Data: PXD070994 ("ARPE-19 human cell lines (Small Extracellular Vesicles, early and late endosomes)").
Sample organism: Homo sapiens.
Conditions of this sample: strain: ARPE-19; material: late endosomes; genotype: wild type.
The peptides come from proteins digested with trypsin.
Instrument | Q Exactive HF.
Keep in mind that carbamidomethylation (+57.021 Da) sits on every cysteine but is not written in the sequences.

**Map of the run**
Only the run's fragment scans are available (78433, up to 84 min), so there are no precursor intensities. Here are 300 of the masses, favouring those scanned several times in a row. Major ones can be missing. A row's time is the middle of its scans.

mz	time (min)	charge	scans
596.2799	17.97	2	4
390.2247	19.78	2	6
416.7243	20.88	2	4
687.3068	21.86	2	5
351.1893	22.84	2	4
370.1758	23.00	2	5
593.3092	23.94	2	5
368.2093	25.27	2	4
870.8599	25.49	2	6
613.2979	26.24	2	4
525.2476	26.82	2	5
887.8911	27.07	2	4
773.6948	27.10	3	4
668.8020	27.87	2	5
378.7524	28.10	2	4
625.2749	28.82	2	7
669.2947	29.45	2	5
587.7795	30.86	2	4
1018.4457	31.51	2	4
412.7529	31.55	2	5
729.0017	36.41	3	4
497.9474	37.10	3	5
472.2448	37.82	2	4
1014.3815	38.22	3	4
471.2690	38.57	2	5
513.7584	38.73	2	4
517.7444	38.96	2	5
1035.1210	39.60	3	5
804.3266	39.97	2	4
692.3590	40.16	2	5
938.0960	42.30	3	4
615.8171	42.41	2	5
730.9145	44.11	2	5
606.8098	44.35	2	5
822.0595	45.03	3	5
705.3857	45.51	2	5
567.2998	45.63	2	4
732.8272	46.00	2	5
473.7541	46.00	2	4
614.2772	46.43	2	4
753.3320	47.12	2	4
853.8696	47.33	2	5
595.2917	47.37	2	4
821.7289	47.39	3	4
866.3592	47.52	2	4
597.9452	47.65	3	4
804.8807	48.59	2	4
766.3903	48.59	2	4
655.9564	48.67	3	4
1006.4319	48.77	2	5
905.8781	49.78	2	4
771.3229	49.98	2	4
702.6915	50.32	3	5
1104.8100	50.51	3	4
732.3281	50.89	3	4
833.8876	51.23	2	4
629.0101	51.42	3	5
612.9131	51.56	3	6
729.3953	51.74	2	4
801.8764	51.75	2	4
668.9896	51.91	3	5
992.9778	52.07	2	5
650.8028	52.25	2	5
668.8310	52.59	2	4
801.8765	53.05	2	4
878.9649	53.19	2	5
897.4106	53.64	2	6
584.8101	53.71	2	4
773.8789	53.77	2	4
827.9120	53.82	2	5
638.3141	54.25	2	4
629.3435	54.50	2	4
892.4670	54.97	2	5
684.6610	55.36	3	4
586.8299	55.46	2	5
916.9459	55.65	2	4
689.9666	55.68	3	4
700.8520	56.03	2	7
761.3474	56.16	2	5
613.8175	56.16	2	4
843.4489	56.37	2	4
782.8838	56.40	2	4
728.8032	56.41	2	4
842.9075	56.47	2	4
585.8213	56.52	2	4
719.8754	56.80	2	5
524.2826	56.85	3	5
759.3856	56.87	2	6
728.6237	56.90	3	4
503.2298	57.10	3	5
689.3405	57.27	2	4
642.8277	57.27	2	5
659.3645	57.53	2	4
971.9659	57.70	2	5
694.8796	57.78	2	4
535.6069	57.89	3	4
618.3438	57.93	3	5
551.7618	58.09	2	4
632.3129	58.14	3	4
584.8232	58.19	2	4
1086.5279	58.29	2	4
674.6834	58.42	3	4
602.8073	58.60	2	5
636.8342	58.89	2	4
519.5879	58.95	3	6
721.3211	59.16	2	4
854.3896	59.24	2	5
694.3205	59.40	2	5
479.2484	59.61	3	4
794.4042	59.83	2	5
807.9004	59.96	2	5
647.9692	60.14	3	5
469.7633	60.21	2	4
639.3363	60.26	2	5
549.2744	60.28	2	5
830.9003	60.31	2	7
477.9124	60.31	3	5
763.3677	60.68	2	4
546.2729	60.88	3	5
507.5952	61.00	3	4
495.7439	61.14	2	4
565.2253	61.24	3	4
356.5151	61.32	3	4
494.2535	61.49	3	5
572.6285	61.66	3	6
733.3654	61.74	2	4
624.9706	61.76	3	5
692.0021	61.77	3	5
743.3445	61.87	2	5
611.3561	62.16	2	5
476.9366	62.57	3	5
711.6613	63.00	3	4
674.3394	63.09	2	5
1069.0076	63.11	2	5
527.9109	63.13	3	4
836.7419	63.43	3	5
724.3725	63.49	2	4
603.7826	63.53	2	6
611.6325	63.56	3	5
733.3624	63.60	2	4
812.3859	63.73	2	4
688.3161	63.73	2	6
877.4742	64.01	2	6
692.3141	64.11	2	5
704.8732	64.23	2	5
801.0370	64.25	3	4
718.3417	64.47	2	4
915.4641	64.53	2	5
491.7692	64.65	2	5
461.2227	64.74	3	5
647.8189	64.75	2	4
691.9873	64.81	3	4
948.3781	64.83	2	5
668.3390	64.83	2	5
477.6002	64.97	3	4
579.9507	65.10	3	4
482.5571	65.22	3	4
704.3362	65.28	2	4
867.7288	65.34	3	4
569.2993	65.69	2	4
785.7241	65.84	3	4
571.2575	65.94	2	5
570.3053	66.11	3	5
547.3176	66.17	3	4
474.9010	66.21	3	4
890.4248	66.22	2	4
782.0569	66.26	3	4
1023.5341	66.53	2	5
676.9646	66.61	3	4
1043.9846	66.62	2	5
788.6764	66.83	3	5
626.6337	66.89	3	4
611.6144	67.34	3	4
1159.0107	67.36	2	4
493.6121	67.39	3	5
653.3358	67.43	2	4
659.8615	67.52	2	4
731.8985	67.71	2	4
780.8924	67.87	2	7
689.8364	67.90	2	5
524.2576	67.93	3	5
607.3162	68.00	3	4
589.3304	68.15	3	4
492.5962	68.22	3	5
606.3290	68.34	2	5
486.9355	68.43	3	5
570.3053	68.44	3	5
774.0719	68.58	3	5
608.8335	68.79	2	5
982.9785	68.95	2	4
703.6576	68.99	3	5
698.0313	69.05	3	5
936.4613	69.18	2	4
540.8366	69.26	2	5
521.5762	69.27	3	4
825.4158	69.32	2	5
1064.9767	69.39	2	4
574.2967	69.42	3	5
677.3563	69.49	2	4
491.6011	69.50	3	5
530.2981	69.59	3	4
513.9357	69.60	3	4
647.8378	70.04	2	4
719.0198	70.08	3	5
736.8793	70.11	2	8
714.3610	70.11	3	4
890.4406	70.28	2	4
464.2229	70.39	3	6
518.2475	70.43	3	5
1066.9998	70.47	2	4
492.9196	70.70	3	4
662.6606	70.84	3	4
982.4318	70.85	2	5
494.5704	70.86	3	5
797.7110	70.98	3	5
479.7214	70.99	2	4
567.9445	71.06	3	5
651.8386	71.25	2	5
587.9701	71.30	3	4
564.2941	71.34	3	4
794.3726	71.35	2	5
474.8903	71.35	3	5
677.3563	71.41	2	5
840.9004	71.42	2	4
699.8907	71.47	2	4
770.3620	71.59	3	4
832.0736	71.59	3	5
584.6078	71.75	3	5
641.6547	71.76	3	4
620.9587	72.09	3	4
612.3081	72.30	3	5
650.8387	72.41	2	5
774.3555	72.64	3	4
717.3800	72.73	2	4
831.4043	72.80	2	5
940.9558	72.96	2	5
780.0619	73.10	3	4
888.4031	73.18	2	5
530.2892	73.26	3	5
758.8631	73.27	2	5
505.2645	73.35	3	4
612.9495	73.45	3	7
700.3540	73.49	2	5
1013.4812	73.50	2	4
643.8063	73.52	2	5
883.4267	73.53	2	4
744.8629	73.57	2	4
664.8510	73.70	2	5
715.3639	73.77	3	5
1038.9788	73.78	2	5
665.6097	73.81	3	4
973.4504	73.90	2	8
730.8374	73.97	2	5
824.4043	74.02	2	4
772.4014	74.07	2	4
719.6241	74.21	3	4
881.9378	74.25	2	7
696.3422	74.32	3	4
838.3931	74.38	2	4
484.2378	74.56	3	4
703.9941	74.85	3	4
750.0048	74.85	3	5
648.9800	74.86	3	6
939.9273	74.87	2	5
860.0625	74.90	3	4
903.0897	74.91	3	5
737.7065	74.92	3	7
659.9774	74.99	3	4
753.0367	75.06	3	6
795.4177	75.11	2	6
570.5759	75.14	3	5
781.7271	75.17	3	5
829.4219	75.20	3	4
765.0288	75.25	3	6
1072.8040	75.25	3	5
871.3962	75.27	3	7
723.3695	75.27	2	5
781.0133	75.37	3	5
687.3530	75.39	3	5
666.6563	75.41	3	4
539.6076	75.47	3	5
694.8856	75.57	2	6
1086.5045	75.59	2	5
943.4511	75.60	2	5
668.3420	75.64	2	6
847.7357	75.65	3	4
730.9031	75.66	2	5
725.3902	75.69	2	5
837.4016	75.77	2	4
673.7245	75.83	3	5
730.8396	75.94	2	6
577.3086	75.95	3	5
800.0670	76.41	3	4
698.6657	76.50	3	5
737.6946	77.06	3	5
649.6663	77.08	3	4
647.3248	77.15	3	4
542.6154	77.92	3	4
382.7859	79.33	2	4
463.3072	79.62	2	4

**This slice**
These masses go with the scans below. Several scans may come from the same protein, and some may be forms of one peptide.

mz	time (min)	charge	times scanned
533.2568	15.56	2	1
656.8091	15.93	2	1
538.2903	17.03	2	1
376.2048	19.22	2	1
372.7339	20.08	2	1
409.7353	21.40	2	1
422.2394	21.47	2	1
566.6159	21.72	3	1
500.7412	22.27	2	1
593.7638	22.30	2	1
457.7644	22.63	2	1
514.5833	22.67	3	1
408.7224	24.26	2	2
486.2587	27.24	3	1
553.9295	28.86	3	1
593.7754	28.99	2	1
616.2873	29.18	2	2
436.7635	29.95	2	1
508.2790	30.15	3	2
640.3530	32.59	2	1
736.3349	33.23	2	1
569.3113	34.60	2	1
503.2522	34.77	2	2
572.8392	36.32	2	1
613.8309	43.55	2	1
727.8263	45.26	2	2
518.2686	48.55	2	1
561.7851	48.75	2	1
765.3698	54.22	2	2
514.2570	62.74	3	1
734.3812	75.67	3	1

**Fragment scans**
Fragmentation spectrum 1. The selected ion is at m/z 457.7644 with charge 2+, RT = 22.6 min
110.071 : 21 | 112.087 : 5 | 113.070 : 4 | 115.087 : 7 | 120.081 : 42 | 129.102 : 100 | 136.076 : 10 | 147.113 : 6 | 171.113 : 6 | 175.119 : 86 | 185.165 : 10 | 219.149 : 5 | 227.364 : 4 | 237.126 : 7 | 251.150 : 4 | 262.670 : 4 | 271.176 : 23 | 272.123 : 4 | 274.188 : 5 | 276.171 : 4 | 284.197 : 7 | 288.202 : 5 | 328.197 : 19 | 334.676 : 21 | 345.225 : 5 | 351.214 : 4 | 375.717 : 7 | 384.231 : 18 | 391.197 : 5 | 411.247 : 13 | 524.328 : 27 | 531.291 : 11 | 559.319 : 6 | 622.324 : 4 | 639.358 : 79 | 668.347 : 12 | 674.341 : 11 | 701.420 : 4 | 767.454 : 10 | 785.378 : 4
Putative peptide: FKDIHVR
How sure: 99%
Source protein: Inactive tyrosine-protein kinase transmembrane receptor ROR1 (ROR1, Q01973)
Matched peaks:
110.07  H immonium
112.09  R-17 immonium
120.08  F immonium
175.12  y1
251.15  internal-IH
262.67  y4^2+
274.19  y2
276.17  b2
375.72  y6-17^2+
384.23  y6^2+
391.20  b3
411.25  y3
524.33  y4
639.36  y5
767.45  y6

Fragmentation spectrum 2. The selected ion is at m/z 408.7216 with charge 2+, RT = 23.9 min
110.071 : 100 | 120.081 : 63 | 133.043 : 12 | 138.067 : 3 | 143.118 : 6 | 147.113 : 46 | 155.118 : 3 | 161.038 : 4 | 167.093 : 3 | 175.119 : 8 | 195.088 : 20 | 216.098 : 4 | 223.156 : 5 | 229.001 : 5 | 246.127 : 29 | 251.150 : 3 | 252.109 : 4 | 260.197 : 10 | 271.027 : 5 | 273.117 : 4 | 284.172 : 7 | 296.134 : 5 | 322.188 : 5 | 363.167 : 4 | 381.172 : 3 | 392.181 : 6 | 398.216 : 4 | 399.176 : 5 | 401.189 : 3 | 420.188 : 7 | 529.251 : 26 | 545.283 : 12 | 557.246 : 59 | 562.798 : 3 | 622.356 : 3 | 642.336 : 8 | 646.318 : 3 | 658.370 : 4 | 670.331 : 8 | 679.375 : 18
Putative peptide: HGTNFLK
How sure: 98%
Source protein: Phospholipase D1 (PLD1, Q13393)
Matched peaks:
110.07  H immonium
120.08  F immonium
147.11  y1
167.09  a2
195.09  b2
216.10  internal-TN
260.20  y2
273.12  internal-GTN
296.13  b3
363.17  internal-TNF
420.19  internal-GTNF
529.25  a5
557.25  b5
622.36  y5
642.34  a6
670.33  b6
679.38  y6

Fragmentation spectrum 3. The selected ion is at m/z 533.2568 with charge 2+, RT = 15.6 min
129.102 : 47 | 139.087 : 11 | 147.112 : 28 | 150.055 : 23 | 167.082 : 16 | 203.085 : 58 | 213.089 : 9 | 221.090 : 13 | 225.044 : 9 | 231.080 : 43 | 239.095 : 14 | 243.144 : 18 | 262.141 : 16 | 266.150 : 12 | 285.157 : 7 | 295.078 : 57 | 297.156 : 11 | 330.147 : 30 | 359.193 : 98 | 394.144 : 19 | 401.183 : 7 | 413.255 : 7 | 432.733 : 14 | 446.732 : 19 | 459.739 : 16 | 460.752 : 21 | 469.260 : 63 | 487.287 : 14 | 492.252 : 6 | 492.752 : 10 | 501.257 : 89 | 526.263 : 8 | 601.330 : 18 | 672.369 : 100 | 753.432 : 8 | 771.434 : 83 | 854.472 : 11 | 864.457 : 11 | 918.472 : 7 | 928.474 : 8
Putative peptide: M(+15.99)M(+15.99)VANKPDK
How sure: 99%
Source protein: Sorting nexin-2 (SNX2, O60749)
Matched peaks:
129.10  y1-18
147.11  y1
213.09  internal-PD
231.08  b2-64
243.14  internal-NK
262.14  y2
285.16  internal-VAN
295.08  b2
330.15  b3-64
359.19  y3
394.14  b3
401.18  b4-64
459.74  y8^2+
487.29  y4
501.26  p-64^2+
601.33  y5
672.37  y6
753.43  y7-18
771.43  y7
854.47  y8-64
918.47  y8

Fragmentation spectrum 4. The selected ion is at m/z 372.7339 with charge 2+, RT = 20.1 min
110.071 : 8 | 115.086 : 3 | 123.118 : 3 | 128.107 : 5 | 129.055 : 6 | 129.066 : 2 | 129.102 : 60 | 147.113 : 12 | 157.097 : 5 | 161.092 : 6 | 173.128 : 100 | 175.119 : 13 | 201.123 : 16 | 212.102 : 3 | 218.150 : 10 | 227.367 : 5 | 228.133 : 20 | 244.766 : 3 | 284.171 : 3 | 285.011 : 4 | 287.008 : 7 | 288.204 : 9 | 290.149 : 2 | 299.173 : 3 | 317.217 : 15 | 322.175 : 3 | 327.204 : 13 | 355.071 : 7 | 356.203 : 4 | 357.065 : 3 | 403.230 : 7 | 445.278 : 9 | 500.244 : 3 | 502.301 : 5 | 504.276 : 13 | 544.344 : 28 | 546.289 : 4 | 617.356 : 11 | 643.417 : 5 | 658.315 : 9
Putative peptide: TVVQVAK
How sure: 99%
Source protein: Chitinase domain-containing protein 1 (CHID1, Q9BWS9)
Matched peaks:
129.10  y1-18
147.11  y1
173.13  a2
201.12  b2
218.15  y2
228.13  internal-VQ
299.17  internal-QVA
317.22  y3
327.20  internal-VVQ
445.28  y4
544.34  y5
643.42  y6

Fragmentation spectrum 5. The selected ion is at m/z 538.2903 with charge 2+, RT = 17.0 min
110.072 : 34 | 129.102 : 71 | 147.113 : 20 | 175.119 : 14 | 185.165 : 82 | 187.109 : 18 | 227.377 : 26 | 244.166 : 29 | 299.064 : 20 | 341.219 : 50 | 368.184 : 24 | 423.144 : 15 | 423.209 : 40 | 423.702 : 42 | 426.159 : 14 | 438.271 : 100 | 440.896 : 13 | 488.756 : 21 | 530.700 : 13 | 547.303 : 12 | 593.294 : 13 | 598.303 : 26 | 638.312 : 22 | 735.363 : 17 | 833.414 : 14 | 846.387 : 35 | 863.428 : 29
Putative peptide: VIQHCPPPK
How sure: 99%
Source protein: Inactive tyrosine-protein kinase transmembrane receptor ROR1 (ROR1, Q01973)
Matched peaks:
110.07  H immonium
129.10  y1-18
147.11  y1
185.17  a2
244.17  y2
341.22  b3
368.18  b6^2+
423.70  y7-17^2+
426.16  internal-QHC
438.27  y4
488.76  y8^2+
598.30  y5
638.31  b5
735.36  b6
846.39  y7-17
863.43  y7

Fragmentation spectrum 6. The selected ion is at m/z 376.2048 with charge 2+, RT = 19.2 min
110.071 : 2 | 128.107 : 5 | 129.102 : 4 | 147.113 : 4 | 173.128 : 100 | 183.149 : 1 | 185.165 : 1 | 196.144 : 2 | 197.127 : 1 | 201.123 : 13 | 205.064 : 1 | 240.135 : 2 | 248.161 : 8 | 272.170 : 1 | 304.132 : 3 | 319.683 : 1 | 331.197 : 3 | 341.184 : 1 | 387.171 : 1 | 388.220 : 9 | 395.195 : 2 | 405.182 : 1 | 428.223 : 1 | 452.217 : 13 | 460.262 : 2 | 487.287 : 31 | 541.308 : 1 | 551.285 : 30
Putative peptide: SIVGM(+15.99)TK
How sure: 99%
Source protein: Sorting nexin-2 (SNX2, O60749)
Matched peaks:
129.10  y1-18
147.11  y1
173.13  a2
201.12  b2
205.06  internal-GM(+15.99)
248.16  y2
304.13  internal-VGM(+15.99)
331.20  y3-64
388.22  y4-64
395.20  y3
405.18  internal-VGM(+15.99)T
452.22  y4
487.29  y5-64
551.29  y5

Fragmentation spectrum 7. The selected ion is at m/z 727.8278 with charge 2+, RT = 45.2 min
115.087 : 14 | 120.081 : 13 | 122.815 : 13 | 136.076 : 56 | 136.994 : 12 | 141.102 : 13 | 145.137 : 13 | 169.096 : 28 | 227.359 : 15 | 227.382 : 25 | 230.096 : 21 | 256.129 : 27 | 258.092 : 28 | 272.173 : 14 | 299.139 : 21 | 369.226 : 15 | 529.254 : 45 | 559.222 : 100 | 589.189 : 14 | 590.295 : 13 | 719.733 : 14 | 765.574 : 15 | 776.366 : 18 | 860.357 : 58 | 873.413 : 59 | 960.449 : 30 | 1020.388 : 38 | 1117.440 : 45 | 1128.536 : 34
Putative peptide: (-17.03)-QLLPCSEDCPPR
How sure: 90%
Source protein: Inactive tyrosine-protein kinase transmembrane receptor ROR1 (ROR1, Q01973)
Matched peaks:
272.17  y2
369.23  y3
529.25  y4
559.22  y9^2+
589.19  internal-PCSED
860.36  y7
1020.39  y8
1117.44  y9

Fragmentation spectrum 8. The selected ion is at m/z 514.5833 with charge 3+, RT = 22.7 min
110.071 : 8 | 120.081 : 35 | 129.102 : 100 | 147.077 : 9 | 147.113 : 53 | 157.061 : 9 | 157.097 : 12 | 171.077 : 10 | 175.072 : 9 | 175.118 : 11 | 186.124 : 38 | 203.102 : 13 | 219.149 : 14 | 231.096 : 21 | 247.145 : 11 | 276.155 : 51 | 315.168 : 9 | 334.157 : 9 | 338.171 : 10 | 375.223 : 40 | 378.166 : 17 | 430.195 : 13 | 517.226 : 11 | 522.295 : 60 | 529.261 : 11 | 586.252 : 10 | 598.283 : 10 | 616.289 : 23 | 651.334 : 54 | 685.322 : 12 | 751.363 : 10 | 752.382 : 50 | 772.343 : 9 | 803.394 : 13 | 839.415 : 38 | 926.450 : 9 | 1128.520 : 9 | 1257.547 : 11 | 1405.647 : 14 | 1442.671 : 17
Putative peptide: VGKEDSSSTEFVEK
How sure: 99%
Source protein: Sorting nexin-2 (SNX2, O60749)
Matched peaks:
120.08  F immonium
129.10  a2
147.08  internal-SS-28
147.11  y1
157.06  internal-SS-18
157.10  b2
175.07  internal-SS
186.12  internal-GK
203.10  internal-TE-28
219.15  internal-FV-28
231.10  internal-TE
247.15  internal-FV
276.16  y2
315.17  internal-GKE
375.22  y3
378.17  internal-TEF
430.20  internal-GKED
522.30  y4
529.26  b5
598.28  b6-18
616.29  b6
651.33  y5
752.38  y6
772.34  b8-18
839.42  y7
926.45  y8
1257.55  y11
1442.67  y13

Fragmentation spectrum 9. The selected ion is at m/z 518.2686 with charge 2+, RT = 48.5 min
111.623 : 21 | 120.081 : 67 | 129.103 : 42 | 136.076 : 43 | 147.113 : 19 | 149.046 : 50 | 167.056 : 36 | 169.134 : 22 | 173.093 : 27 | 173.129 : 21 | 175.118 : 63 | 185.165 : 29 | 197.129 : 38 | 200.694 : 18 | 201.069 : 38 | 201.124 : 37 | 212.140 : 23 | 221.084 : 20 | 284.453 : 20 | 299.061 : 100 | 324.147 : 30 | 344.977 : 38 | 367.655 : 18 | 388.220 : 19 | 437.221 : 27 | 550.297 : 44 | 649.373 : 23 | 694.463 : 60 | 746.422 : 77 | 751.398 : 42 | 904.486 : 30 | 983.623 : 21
Putative peptide: MSAPVIFDR
How sure: 99%
Source protein: Sorting nexin-2 (SNX2, O60749)
Matched peaks:
120.08  F immonium
175.12  y1
201.07  b2-18
437.22  y3
550.30  y4
649.37  y5
746.42  y6
904.49  y8

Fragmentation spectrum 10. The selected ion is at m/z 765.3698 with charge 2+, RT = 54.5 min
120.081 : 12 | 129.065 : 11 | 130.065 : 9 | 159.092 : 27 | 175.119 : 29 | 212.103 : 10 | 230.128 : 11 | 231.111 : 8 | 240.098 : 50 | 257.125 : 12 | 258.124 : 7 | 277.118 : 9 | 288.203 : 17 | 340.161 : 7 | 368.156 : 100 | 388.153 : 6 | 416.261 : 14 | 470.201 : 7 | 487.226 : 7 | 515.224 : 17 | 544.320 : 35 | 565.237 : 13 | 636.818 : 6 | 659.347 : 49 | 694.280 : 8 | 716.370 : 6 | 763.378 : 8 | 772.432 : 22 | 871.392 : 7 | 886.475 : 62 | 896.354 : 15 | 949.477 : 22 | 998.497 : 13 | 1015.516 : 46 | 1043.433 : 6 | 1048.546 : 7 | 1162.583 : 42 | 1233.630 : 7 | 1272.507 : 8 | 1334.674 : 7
Putative peptide: (-17.03)-QQQFENLDQQLR
How sure: 99%
Source protein: Sorting nexin-2 (SNX2, O60749)
Matched peaks:
120.08  F immonium
175.12  y1
212.10  a2
240.10  b2
257.13  internal-QQ
277.12  internal-FE
288.20  y2
340.16  a3
368.16  b3
416.26  y3
515.22  b4
544.32  y4
636.82  y10-18^2+
659.35  y5
772.43  y6
871.39  b7
886.48  y7
998.50  y8-17
1015.52  y8
1162.58  y9
Probable co-eluting peptide: WADNFMAEGCGGSK (2+), giving b2 258.12, y6 565.24, y7 694.28, y9 896.35, y10 1043.43

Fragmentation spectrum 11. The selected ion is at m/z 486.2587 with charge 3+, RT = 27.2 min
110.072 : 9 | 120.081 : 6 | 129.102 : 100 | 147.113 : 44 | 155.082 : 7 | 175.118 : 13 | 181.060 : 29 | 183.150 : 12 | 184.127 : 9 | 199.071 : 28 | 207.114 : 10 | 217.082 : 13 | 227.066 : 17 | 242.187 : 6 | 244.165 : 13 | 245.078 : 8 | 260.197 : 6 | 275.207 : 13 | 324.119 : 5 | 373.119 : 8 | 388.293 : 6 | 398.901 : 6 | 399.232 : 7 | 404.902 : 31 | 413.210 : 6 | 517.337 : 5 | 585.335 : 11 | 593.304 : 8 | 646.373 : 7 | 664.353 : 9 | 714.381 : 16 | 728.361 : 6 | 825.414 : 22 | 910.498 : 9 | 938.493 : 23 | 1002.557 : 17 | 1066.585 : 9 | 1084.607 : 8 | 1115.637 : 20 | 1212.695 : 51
Putative peptide: EDPIRAEEELKK
How sure: 99%
Source protein: Phospholipase D1 (PLD1, Q13393)
Matched peaks:
129.10  y1-18
147.11  y1
217.08  a2
227.07  b2-18
245.08  b2
275.21  y2
324.12  b3-18
388.29  y3
404.90  y10^3+
517.34  y4
593.30  b5-18
646.37  y5
664.35  y11^2+
1002.56  y8
1115.64  y9
1212.70  y10

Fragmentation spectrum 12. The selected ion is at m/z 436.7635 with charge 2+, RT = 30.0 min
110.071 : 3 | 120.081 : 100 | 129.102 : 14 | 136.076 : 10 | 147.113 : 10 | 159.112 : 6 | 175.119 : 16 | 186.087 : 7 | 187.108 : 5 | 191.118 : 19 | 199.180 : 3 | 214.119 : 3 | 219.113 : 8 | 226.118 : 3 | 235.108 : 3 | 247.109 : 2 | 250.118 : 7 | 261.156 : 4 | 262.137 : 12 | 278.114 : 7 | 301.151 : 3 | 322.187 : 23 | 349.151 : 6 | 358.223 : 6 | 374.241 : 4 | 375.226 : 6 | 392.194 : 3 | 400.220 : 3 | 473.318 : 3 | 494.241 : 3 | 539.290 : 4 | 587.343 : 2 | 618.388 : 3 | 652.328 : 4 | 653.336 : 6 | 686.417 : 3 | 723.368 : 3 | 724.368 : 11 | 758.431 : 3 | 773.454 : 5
Putative peptide: VSVNVLNK
How sure: 90%
Source protein: SID1 transmembrane family member 2 (SIDT2, Q8NBJ9)
Matched peaks:
129.10  y1-18
147.11  y1
159.11  a2
187.11  b2
261.16  y2
374.24  y3
400.22  b4
686.42  y6
773.45  y7

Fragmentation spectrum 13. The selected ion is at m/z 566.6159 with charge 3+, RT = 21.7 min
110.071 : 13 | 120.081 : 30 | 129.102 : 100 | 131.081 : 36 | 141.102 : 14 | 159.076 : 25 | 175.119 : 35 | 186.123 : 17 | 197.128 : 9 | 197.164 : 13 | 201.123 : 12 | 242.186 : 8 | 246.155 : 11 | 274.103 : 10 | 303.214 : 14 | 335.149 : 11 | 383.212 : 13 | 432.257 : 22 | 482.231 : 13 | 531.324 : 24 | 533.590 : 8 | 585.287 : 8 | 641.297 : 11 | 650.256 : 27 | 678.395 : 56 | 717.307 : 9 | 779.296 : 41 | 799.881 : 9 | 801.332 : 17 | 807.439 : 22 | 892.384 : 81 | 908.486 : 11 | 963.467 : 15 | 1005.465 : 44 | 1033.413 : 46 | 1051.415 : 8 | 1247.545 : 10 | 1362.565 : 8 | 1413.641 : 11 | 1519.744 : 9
Relative to scan 8, this peptide measures about 156.10 Da heavier. Moved by the same mass: scan 8's y1 to 303.21 (y2 here), y2 to 432.26 (y3 here), y3 to 531.32 (y4 here), y4 to 678.40 (y5 here), y5 to 807.44 (y6 here).
Putative peptide: VGKEDSSSTEFVEKR
How sure: 99%
Source protein: Sorting nexin-2 (SNX2, O60749)
Matched peaks:
120.08  F immonium
129.10  a2
175.12  y1
303.21  y2
432.26  y3
531.32  y4
533.59  y14^3+
585.29  y10^2+
678.40  y5
799.88  y14^2+
807.44  y6
908.49  y7
1413.64  y12

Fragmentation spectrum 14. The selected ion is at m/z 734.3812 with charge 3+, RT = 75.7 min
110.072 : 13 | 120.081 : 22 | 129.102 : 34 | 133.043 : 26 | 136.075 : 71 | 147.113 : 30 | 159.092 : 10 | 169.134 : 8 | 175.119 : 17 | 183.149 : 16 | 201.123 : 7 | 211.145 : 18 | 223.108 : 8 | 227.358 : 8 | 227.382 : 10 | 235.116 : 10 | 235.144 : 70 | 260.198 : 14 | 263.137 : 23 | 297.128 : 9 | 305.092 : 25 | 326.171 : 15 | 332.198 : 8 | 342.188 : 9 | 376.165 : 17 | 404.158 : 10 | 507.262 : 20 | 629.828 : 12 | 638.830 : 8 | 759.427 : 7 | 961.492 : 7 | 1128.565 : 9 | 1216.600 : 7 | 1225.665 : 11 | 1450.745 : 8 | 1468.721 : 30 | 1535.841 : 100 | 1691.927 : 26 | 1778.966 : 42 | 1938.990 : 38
Putative peptide: YVCSGVPGRPPGLEEELTLK
How sure: 90%
Source protein: Presenilin-2 (PSEN2, P49810)
Matched peaks:
129.10  y1-18
133.04  C(cam) immonium
136.08  Y immonium
147.11  y1
235.14  a2
260.20  y2
263.14  b2
305.09  internal-CSG
404.16  internal-VCSG
961.49  y18-17^2+
1225.67  y11
1535.84  y14
1691.93  y16
1778.97  y17
1938.99  y18

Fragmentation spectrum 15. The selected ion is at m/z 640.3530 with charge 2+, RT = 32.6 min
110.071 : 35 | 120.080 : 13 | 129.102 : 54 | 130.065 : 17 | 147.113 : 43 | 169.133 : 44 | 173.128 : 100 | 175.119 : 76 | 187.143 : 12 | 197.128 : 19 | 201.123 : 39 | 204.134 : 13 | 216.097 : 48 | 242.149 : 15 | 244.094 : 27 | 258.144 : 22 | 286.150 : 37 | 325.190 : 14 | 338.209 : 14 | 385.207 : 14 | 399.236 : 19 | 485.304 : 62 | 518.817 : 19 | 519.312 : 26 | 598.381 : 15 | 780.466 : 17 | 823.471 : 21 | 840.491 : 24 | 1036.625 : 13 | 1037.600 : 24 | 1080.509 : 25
Putative peptide: NEPVQNLPIQK
How sure: 99%
Source protein: Phospholipase D1 (PLD1, Q13393)
Matched peaks:
129.10  y1-18
147.11  y1
216.10  a2
244.09  b2
258.14  y2-17
325.19  internal-PVQ
485.30  y4
518.82  y9^2+
598.38  y5
823.47  y7-17
840.49  y7
1036.63  y9

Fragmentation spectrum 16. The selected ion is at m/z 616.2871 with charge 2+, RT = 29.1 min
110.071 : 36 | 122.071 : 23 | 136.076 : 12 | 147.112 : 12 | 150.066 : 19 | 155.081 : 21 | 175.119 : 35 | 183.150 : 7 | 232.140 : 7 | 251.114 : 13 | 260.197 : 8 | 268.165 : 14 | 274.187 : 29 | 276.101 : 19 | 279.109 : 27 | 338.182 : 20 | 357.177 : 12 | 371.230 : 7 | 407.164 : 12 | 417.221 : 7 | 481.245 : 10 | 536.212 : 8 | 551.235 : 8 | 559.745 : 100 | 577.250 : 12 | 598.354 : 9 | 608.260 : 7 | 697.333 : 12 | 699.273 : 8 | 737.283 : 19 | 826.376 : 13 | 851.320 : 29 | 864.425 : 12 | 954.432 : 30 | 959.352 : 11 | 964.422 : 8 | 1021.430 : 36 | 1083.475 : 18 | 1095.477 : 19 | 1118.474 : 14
Putative peptide: IPGLNCCGQGR
How sure: 99%
Source protein: Phospholipase D1 (PLD1, Q13393)
Matched peaks:
155.08  internal-PG
175.12  y1
183.15  a2
232.14  y2
268.17  b3
417.22  y4
551.24  y10-17^2+
559.75  y10^2+
577.25  y5
737.28  y6
851.32  y7
1021.43  y9
1118.47  y10

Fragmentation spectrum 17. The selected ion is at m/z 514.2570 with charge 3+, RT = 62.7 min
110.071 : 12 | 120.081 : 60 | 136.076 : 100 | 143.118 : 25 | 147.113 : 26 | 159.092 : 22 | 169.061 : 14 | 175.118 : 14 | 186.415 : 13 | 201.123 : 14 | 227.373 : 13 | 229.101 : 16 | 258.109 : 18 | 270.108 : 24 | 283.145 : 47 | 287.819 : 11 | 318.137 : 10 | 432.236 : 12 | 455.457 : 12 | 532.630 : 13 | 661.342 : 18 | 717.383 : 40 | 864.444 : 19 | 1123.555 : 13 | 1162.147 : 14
Putative peptide: none found

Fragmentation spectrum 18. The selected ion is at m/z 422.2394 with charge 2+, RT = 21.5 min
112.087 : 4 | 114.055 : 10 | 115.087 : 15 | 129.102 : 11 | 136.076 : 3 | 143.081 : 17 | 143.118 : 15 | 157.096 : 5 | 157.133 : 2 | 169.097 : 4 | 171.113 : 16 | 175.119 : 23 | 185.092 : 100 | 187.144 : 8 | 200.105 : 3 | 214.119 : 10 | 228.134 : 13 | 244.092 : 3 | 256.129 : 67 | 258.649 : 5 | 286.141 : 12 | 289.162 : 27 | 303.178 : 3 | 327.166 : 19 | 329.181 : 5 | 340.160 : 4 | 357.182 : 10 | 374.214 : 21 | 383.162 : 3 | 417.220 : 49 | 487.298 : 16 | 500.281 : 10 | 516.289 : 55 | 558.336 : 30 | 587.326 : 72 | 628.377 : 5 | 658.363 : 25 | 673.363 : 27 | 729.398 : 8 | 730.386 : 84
Putative peptide: IGDAIAQR
How sure: 99%
Source protein: Phospholipase D1 (PLD1, Q13393)
Matched peaks:
112.09  R-17 immonium
143.12  a2
171.11  b2
175.12  y1
244.09  internal-GDA
286.14  b3
303.18  y2
374.21  y3
487.30  y4
558.34  y5
673.36  y6
730.39  y7

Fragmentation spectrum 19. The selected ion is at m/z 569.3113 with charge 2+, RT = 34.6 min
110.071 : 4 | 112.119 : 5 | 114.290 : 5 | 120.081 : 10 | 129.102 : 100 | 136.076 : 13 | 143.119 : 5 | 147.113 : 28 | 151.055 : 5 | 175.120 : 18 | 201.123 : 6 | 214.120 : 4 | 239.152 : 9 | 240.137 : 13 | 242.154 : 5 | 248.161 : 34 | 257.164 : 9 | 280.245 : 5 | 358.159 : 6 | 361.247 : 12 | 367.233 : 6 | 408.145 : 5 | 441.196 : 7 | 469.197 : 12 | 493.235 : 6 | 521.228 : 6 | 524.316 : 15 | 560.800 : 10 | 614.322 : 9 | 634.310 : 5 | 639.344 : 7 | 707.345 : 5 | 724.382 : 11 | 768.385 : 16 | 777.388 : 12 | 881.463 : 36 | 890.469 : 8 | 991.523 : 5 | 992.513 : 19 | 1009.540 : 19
Putative peptide: KQLEDYLTK
How sure: 99%
Source protein: Phospholipase D1 (PLD1, Q13393)
Matched peaks:
129.10  y1-18
136.08  Y immonium
147.11  y1
239.15  b2-18
240.14  b2-17
242.15  internal-QL
248.16  y2
257.16  b2
361.25  y3
408.15  internal-EDY
493.24  internal-DYLT
521.23  internal-LEDY
524.32  y4
560.80  p-17^2+
614.32  b5
639.34  y5
768.39  y6
777.39  b6
881.46  y7
890.47  b7
991.52  b8
992.51  y8-17
1009.54  y8

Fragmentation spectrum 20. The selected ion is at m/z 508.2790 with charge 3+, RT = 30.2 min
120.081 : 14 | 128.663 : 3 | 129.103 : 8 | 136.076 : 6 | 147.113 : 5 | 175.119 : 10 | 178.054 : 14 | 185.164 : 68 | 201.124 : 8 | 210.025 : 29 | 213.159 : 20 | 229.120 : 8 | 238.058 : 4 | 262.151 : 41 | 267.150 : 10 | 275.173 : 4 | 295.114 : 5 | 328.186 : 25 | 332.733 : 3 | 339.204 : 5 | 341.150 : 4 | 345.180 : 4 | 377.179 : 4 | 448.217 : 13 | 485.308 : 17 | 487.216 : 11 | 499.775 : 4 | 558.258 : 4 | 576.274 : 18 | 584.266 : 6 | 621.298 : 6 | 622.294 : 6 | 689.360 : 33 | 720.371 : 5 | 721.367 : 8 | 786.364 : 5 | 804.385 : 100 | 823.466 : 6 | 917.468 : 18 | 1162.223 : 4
Against scan 15, the neutral mass is about 243.12 Da heavier. The peaks in common include scan 15's y1 and y4. Moved by the same mass: scan 15's b2 to 487.22 (b4 here).
Putative peptide: DKNEPVQNLPIQK
How sure: 90%
Source protein: Phospholipase D1 (PLD1, Q13393)
Matched peaks:
129.10  y1-18
147.11  y1
275.17  y2
341.15  b3-17
485.31  y4
487.22  b4
584.27  b5
823.47  y7-17
Probable co-eluting peptide: VLDLQADSR (2+), giving y1 175.12, b2 213.16, y2 262.15, b3 328.19, y3 377.18, y4 448.22, y5 576.27, y6 689.36, y7 804.39, y8 917.47

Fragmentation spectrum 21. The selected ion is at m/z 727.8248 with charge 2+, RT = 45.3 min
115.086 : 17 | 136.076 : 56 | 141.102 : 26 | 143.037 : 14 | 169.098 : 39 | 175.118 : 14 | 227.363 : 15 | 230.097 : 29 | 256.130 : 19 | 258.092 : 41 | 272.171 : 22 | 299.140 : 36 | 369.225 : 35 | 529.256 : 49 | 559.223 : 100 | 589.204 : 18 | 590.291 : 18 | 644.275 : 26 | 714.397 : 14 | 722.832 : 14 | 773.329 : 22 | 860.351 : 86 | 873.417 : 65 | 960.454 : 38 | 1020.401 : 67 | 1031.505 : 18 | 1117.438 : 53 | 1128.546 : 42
Same precursor as scan 7 and at about the same time. Recurring here: scan 7's y2, y3, y4, y7, y8, y9 and y9^2+.
Putative peptide: (-17.03)-QLLPCSEDCPPR
How sure: 99%
Source protein: Inactive tyrosine-protein kinase transmembrane receptor ROR1 (ROR1, Q01973)
Matched peaks:
175.12  y1
230.10  internal-PC-28
258.09  internal-PC
272.17  y2
369.23  y3
529.26  y4
559.22  y9^2+
644.28  y5
773.33  y6
860.35  y7
1020.40  y8
1117.44  y9

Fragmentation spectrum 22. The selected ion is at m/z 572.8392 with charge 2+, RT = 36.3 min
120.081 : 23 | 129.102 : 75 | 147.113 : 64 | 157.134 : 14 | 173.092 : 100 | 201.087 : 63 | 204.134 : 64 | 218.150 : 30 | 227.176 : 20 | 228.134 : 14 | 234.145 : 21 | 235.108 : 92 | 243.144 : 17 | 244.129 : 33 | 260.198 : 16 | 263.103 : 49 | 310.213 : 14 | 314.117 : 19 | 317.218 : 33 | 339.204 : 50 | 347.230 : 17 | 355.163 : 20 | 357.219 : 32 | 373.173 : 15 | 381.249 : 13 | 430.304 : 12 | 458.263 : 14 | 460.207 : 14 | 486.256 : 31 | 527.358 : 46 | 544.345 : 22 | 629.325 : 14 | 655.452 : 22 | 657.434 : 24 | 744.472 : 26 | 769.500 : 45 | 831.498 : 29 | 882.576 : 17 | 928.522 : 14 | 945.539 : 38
Putative peptide: DFINKPVLAK
How sure: 99%
Source protein: Phospholipase D1 (PLD1, Q13393)
Matched peaks:
120.08  F immonium
129.10  y1-18
147.11  y1
218.15  y2
235.11  a2
263.10  b2
310.21  internal-PVL
381.25  internal-PVLA
430.30  y4
527.36  y5
655.45  y6
769.50  y7
882.58  y8

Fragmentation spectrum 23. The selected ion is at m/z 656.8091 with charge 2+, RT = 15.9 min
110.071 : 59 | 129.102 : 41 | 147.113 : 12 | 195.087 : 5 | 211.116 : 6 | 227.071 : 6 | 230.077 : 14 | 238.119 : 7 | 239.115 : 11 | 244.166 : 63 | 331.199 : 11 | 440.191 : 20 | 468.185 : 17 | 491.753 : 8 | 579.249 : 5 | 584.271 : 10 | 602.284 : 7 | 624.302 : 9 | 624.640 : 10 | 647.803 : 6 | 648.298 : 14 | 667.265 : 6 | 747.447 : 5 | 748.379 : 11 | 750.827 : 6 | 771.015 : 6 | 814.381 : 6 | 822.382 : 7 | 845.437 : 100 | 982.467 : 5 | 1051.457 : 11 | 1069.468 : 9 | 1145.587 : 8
Putative peptide: NDTHPTTGSASPK
How sure: 99%
Source protein: Myeloid cell surface antigen CD33 (CD33, P20138)
Matched peaks:
110.07  H immonium
129.10  y1-18
147.11  y1
230.08  b2
239.12  internal-TH
244.17  y2
331.20  y3
440.19  a4
468.19  b4
491.75  y10^2+
647.80  p-18^2+
648.30  p-17^2+
748.38  y8
845.44  y9
1051.46  b11-18
1069.47  b11

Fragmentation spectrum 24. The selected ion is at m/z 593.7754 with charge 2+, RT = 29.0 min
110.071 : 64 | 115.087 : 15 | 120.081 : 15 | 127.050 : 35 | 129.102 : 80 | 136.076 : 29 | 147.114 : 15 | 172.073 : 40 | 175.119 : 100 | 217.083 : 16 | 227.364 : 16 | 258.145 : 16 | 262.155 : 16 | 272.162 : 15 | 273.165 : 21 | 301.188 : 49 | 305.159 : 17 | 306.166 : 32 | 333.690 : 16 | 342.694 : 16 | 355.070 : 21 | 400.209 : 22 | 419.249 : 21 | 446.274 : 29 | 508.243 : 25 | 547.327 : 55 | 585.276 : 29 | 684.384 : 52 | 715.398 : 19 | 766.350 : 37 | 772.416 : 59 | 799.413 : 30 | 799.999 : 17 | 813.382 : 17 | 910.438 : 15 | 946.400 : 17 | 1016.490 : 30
Putative peptide: GNSEDHTALSR
How sure: 99%
Source protein: Sorting nexin-2 (SNX2, O60749)
Matched peaks:
110.07  H immonium
172.07  b2
175.12  y1
217.08  internal-SE
262.16  y2
272.16  internal-ALS
333.69  y6-18^2+
342.69  y6^2+
400.21  y7^2+
446.27  y4
508.24  y9^2+
547.33  y5
585.28  p-17^2+
684.38  y6
799.41  y7
910.44  y8-18

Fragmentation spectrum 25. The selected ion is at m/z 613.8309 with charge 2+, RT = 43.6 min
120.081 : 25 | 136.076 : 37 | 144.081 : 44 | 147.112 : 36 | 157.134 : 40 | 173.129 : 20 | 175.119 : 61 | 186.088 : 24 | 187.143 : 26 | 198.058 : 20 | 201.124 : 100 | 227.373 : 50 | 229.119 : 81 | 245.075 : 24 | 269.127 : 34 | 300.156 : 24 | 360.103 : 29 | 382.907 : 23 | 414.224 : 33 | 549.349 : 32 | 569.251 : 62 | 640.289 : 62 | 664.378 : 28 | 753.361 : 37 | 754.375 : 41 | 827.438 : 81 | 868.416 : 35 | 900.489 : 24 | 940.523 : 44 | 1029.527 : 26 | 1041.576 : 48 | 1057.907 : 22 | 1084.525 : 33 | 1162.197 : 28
Putative peptide: NATIYDKVFR
How sure: 99%
Source protein: Phospholipase D1 (PLD1, Q13393)
Matched peaks:
120.08  F immonium
136.08  Y immonium
175.12  y1
186.09  b2
269.13  b3-18
414.22  y6^2+
549.35  y4
664.38  y5
827.44  y6
940.52  y7
1041.58  y8

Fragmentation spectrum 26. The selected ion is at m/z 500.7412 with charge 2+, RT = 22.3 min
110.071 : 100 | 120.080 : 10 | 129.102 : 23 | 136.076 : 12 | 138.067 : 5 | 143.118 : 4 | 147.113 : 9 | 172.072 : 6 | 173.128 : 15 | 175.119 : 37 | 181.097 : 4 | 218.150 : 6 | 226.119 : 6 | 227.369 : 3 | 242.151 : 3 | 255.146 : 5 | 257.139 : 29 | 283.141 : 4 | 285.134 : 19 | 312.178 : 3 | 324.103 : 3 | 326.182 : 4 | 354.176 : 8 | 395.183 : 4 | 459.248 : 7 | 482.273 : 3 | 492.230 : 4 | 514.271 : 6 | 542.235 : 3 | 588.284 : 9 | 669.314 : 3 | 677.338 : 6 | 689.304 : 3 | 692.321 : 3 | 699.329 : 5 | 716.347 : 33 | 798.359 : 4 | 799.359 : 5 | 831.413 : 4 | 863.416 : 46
Putative peptide: HFQEFHR
How sure: 99%
Source protein: Phospholipase D1 (PLD1, Q13393)
Matched peaks:
110.07  H immonium
120.08  F immonium
175.12  y1
257.14  a2
285.13  b2
312.18  y2
395.18  b3-18
459.25  y3
492.23  p-17^2+
542.24  b4
588.28  y4
689.30  b5
716.35  y5
863.42  y6

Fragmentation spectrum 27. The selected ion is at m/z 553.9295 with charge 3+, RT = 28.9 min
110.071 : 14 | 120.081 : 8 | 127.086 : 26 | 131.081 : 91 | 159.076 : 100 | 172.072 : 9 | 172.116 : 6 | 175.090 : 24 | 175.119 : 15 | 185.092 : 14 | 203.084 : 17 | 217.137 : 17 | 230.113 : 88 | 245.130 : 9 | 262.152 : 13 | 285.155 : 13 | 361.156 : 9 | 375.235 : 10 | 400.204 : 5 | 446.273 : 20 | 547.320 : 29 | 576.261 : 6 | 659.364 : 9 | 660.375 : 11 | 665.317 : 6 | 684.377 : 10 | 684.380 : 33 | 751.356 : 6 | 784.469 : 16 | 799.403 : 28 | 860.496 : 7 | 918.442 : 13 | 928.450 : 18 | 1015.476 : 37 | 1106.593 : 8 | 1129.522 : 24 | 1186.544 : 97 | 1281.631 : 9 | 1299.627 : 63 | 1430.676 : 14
Compared with scan 24, the neutral mass is about 473.23 Da heavier. Recurring here: that scan's y1, y2, y4, y5, y6, y7 and y7^2+.
Putative peptide: SAAMLGNSEDHTALSR
How sure: 99%
Source protein: Sorting nexin-2 (SNX2, O60749)
Matched peaks:
110.07  H immonium
131.08  a2
159.08  b2
172.07  internal-GN
175.09  internal-AM-28
175.12  y1
203.08  internal-AM
217.14  internal-ML-28
230.11  b3
245.13  internal-ML
262.15  y2
285.16  internal-LGN
361.16  b4
375.24  y3
400.20  y7^2+
446.27  y4
547.32  y5
684.38  y6
751.36  y14^2+
799.40  y7
928.45  y8
1015.48  y9
1129.52  y10
1186.54  y11
1299.63  y12
1430.68  y13

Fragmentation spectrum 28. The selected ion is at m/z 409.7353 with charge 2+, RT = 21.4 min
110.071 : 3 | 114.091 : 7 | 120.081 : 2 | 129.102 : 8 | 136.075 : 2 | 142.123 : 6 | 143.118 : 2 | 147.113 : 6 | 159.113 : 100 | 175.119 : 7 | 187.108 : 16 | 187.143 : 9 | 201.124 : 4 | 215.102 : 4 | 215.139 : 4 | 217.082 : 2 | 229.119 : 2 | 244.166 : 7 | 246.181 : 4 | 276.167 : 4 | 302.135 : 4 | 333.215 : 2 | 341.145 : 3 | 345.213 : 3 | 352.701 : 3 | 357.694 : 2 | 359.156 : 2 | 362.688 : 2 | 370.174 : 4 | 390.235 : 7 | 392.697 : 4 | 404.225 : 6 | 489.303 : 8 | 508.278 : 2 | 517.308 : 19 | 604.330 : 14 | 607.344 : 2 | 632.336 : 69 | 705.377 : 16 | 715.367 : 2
Putative peptide: LTDVGSVK
How sure: 99%
Source protein: Phospholipase D1 (PLD1, Q13393)
Matched peaks:
129.10  y1-18
147.11  y1
187.11  y4-17^2+
187.14  a2
215.14  b2
246.18  y2
333.22  y3
359.16  internal-DVGS
390.24  y4
489.30  y5
604.33  y6
705.38  y7
Probable co-eluting peptide: SVDLQTR (2+), giving y1 175.12, y2 276.17, b3 302.14, y3 404.23, y4 517.31, y5 632.34

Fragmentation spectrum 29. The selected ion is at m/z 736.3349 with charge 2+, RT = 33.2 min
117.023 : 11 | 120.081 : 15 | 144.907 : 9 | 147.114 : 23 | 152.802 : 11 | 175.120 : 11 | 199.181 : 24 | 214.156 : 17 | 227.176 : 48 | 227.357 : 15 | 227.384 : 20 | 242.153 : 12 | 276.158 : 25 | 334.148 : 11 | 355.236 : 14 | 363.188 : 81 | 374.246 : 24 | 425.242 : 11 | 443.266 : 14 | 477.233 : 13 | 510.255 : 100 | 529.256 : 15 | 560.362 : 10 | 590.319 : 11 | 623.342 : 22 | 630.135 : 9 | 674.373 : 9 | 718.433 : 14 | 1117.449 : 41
Relative to scan 21, the neutral mass is about 17.02 Da heavier. Shared peaks include scan 21's y1, y4 and y9.
Putative peptide: QLLPCSEDCPPR
How sure: 90%
Source protein: Inactive tyrosine-protein kinase transmembrane receptor ROR1 (ROR1, Q01973)
Matched peaks:
175.12  y1
214.16  a2
242.15  b2
355.24  b3
529.26  y4
1117.45  y9

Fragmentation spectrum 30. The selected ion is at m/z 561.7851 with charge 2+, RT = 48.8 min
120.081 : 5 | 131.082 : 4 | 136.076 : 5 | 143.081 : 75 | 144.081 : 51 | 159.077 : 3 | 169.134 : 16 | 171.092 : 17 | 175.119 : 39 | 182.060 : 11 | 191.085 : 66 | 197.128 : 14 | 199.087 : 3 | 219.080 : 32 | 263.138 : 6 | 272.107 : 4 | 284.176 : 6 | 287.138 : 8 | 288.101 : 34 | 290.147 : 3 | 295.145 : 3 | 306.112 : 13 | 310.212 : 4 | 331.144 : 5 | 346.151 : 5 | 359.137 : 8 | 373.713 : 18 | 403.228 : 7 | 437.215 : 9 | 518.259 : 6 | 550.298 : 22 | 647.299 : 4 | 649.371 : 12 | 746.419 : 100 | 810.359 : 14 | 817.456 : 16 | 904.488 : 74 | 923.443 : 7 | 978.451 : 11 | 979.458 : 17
Relative to scan 9, the neutral mass is about 87.03 Da heavier. Shared peaks include scan 9's y1, y3, y4, y5, y6 and y8.
Putative peptide: SMSAPVIFDR
How sure: 99%
Source protein: Sorting nexin-2 (SNX2, O60749)
Matched peaks:
120.08  F immonium
131.08  internal-SA-28
159.08  internal-SA
169.13  internal-PV-28
175.12  y1
191.09  a2
197.13  internal-PV
219.08  b2
288.10  b3-18
290.15  y2
306.11  b3
310.21  internal-PVI
359.14  b4-18
373.71  y6^2+
437.22  y3
550.30  y4
649.37  y5
746.42  y6
817.46  y7
904.49  y8

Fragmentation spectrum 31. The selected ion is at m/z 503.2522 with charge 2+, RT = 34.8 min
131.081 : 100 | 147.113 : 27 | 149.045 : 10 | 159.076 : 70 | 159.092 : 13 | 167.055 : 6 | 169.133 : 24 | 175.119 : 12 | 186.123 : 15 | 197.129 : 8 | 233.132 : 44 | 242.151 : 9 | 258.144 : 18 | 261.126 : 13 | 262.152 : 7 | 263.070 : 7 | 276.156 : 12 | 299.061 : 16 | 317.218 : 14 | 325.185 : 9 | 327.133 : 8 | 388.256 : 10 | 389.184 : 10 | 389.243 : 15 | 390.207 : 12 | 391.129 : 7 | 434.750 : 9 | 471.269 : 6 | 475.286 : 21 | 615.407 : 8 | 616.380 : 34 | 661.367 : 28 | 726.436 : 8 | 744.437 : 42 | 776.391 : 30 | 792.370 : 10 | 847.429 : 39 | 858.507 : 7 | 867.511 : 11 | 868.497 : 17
Putative peptide: SAADWSAGIK
How sure: 99%
Source protein: Phospholipase D1 (PLD1, Q13393)
Matched peaks:
131.08  a2
147.11  y1
159.08  b2
159.09  W immonium
242.15  internal-AGI
317.22  y3
327.13  b4-18
388.26  y4
475.29  y5
661.37  y6
776.39  y7
847.43  y8
Probable co-eluting peptide: M(+15.99)LQLIQSR (2+), giving y1 175.12, b2 261.13, y2 262.15, b3 389.18, y3 390.21, y5 616.38, y6 744.44

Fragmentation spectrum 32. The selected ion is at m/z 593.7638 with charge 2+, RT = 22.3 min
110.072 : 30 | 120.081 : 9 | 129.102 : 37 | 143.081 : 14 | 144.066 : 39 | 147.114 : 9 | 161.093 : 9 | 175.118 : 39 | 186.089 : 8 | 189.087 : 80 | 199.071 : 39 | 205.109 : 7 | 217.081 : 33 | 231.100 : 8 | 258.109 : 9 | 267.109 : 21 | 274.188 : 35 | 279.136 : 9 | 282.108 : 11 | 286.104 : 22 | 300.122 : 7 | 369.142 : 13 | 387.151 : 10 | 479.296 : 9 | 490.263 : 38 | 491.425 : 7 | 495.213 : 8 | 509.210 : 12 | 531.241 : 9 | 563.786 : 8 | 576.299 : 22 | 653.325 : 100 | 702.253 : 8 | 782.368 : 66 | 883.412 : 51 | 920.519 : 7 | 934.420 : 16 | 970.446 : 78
Putative peptide: DTSTEYSEVR
How sure: 99%
Source protein: Myeloid cell surface antigen CD33 (CD33, P20138)
Matched peaks:
175.12  y1
189.09  a2
199.07  b2-18
217.08  b2
274.19  y2
286.10  b3-18
387.15  b4-18
490.26  y4
653.33  y5
782.37  y6
883.41  y7
970.45  y8

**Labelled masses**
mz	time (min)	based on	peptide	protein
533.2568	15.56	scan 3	M(+15.99)M(+15.99)VANKPDK	SNX2
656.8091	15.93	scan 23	NDTHPTTGSASPK	CD33
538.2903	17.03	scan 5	VIQHCPPPK	ROR1
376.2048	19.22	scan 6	SIVGM(+15.99)TK	SNX2
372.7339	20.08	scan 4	TVVQVAK	CHID1
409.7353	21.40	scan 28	LTDVGSVK	PLD1
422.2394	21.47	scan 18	IGDAIAQR	PLD1
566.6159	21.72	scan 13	VGKEDSSSTEFVEKR	SNX2
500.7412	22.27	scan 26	HFQEFHR	PLD1
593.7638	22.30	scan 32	DTSTEYSEVR	CD33
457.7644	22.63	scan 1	FKDIHVR	ROR1
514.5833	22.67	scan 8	VGKEDSSSTEFVEK	SNX2
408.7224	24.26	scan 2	HGTNFLK	PLD1
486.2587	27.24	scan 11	EDPIRAEEELKK	PLD1
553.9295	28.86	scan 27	SAAMLGNSEDHTALSR	SNX2
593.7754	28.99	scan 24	GNSEDHTALSR	SNX2
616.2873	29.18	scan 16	IPGLNCCGQGR	PLD1
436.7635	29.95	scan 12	VSVNVLNK	SIDT2
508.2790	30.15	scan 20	DKNEPVQNLPIQK	PLD1
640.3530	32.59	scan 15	NEPVQNLPIQK	PLD1
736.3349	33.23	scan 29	QLLPCSEDCPPR	ROR1
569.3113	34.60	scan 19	KQLEDYLTK	PLD1
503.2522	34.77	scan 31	SAADWSAGIK	PLD1
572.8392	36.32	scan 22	DFINKPVLAK	PLD1
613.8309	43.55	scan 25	NATIYDKVFR	PLD1
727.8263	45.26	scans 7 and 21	(-17.03)-QLLPCSEDCPPR	ROR1
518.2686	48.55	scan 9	MSAPVIFDR	SNX2
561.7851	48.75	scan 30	SMSAPVIFDR	SNX2
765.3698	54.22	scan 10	(-17.03)-QQQFENLDQQLR	SNX2
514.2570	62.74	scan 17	unlabelled	-
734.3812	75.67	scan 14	YVCSGVPGRPPGLEEELTLK	PSEN2

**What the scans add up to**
- Scans 1, 5, 7, 21 and 29: 3 peptides of Inactive tyrosine-protein kinase transmembrane receptor ROR1 (ROR1, Q01973). These scans cover residues 709-720, 739-745 and 844-852 of its 937 residues.
- Scans 2, 11, 15, 16, 18, 19, 20, 22, 25, 26, 28 and 31: 12 peptides of Phospholipase D1 (PLD1, Q13393). These scans cover residues 122-128, 181-189, 235-245, 330-336, 494-501, 527-539, 747-756, 797-804, 994-1003 and 1018-1039 of its 1074 residues.
- Scans 3, 6, 8, 9, 10, 13, 24, 27 and 30: 9 peptides of Sorting nexin-2 (SNX2, O60749). These scans cover residues 117-126, 212-218, 221-235, 310-321, 347-362 and 434-442 of its 519 residues.
- Scans 23 and 32: 2 peptides of Myeloid cell surface antigen CD33 (CD33, P20138). These scans cover residues 297-309 and 353-362 of its 364 residues.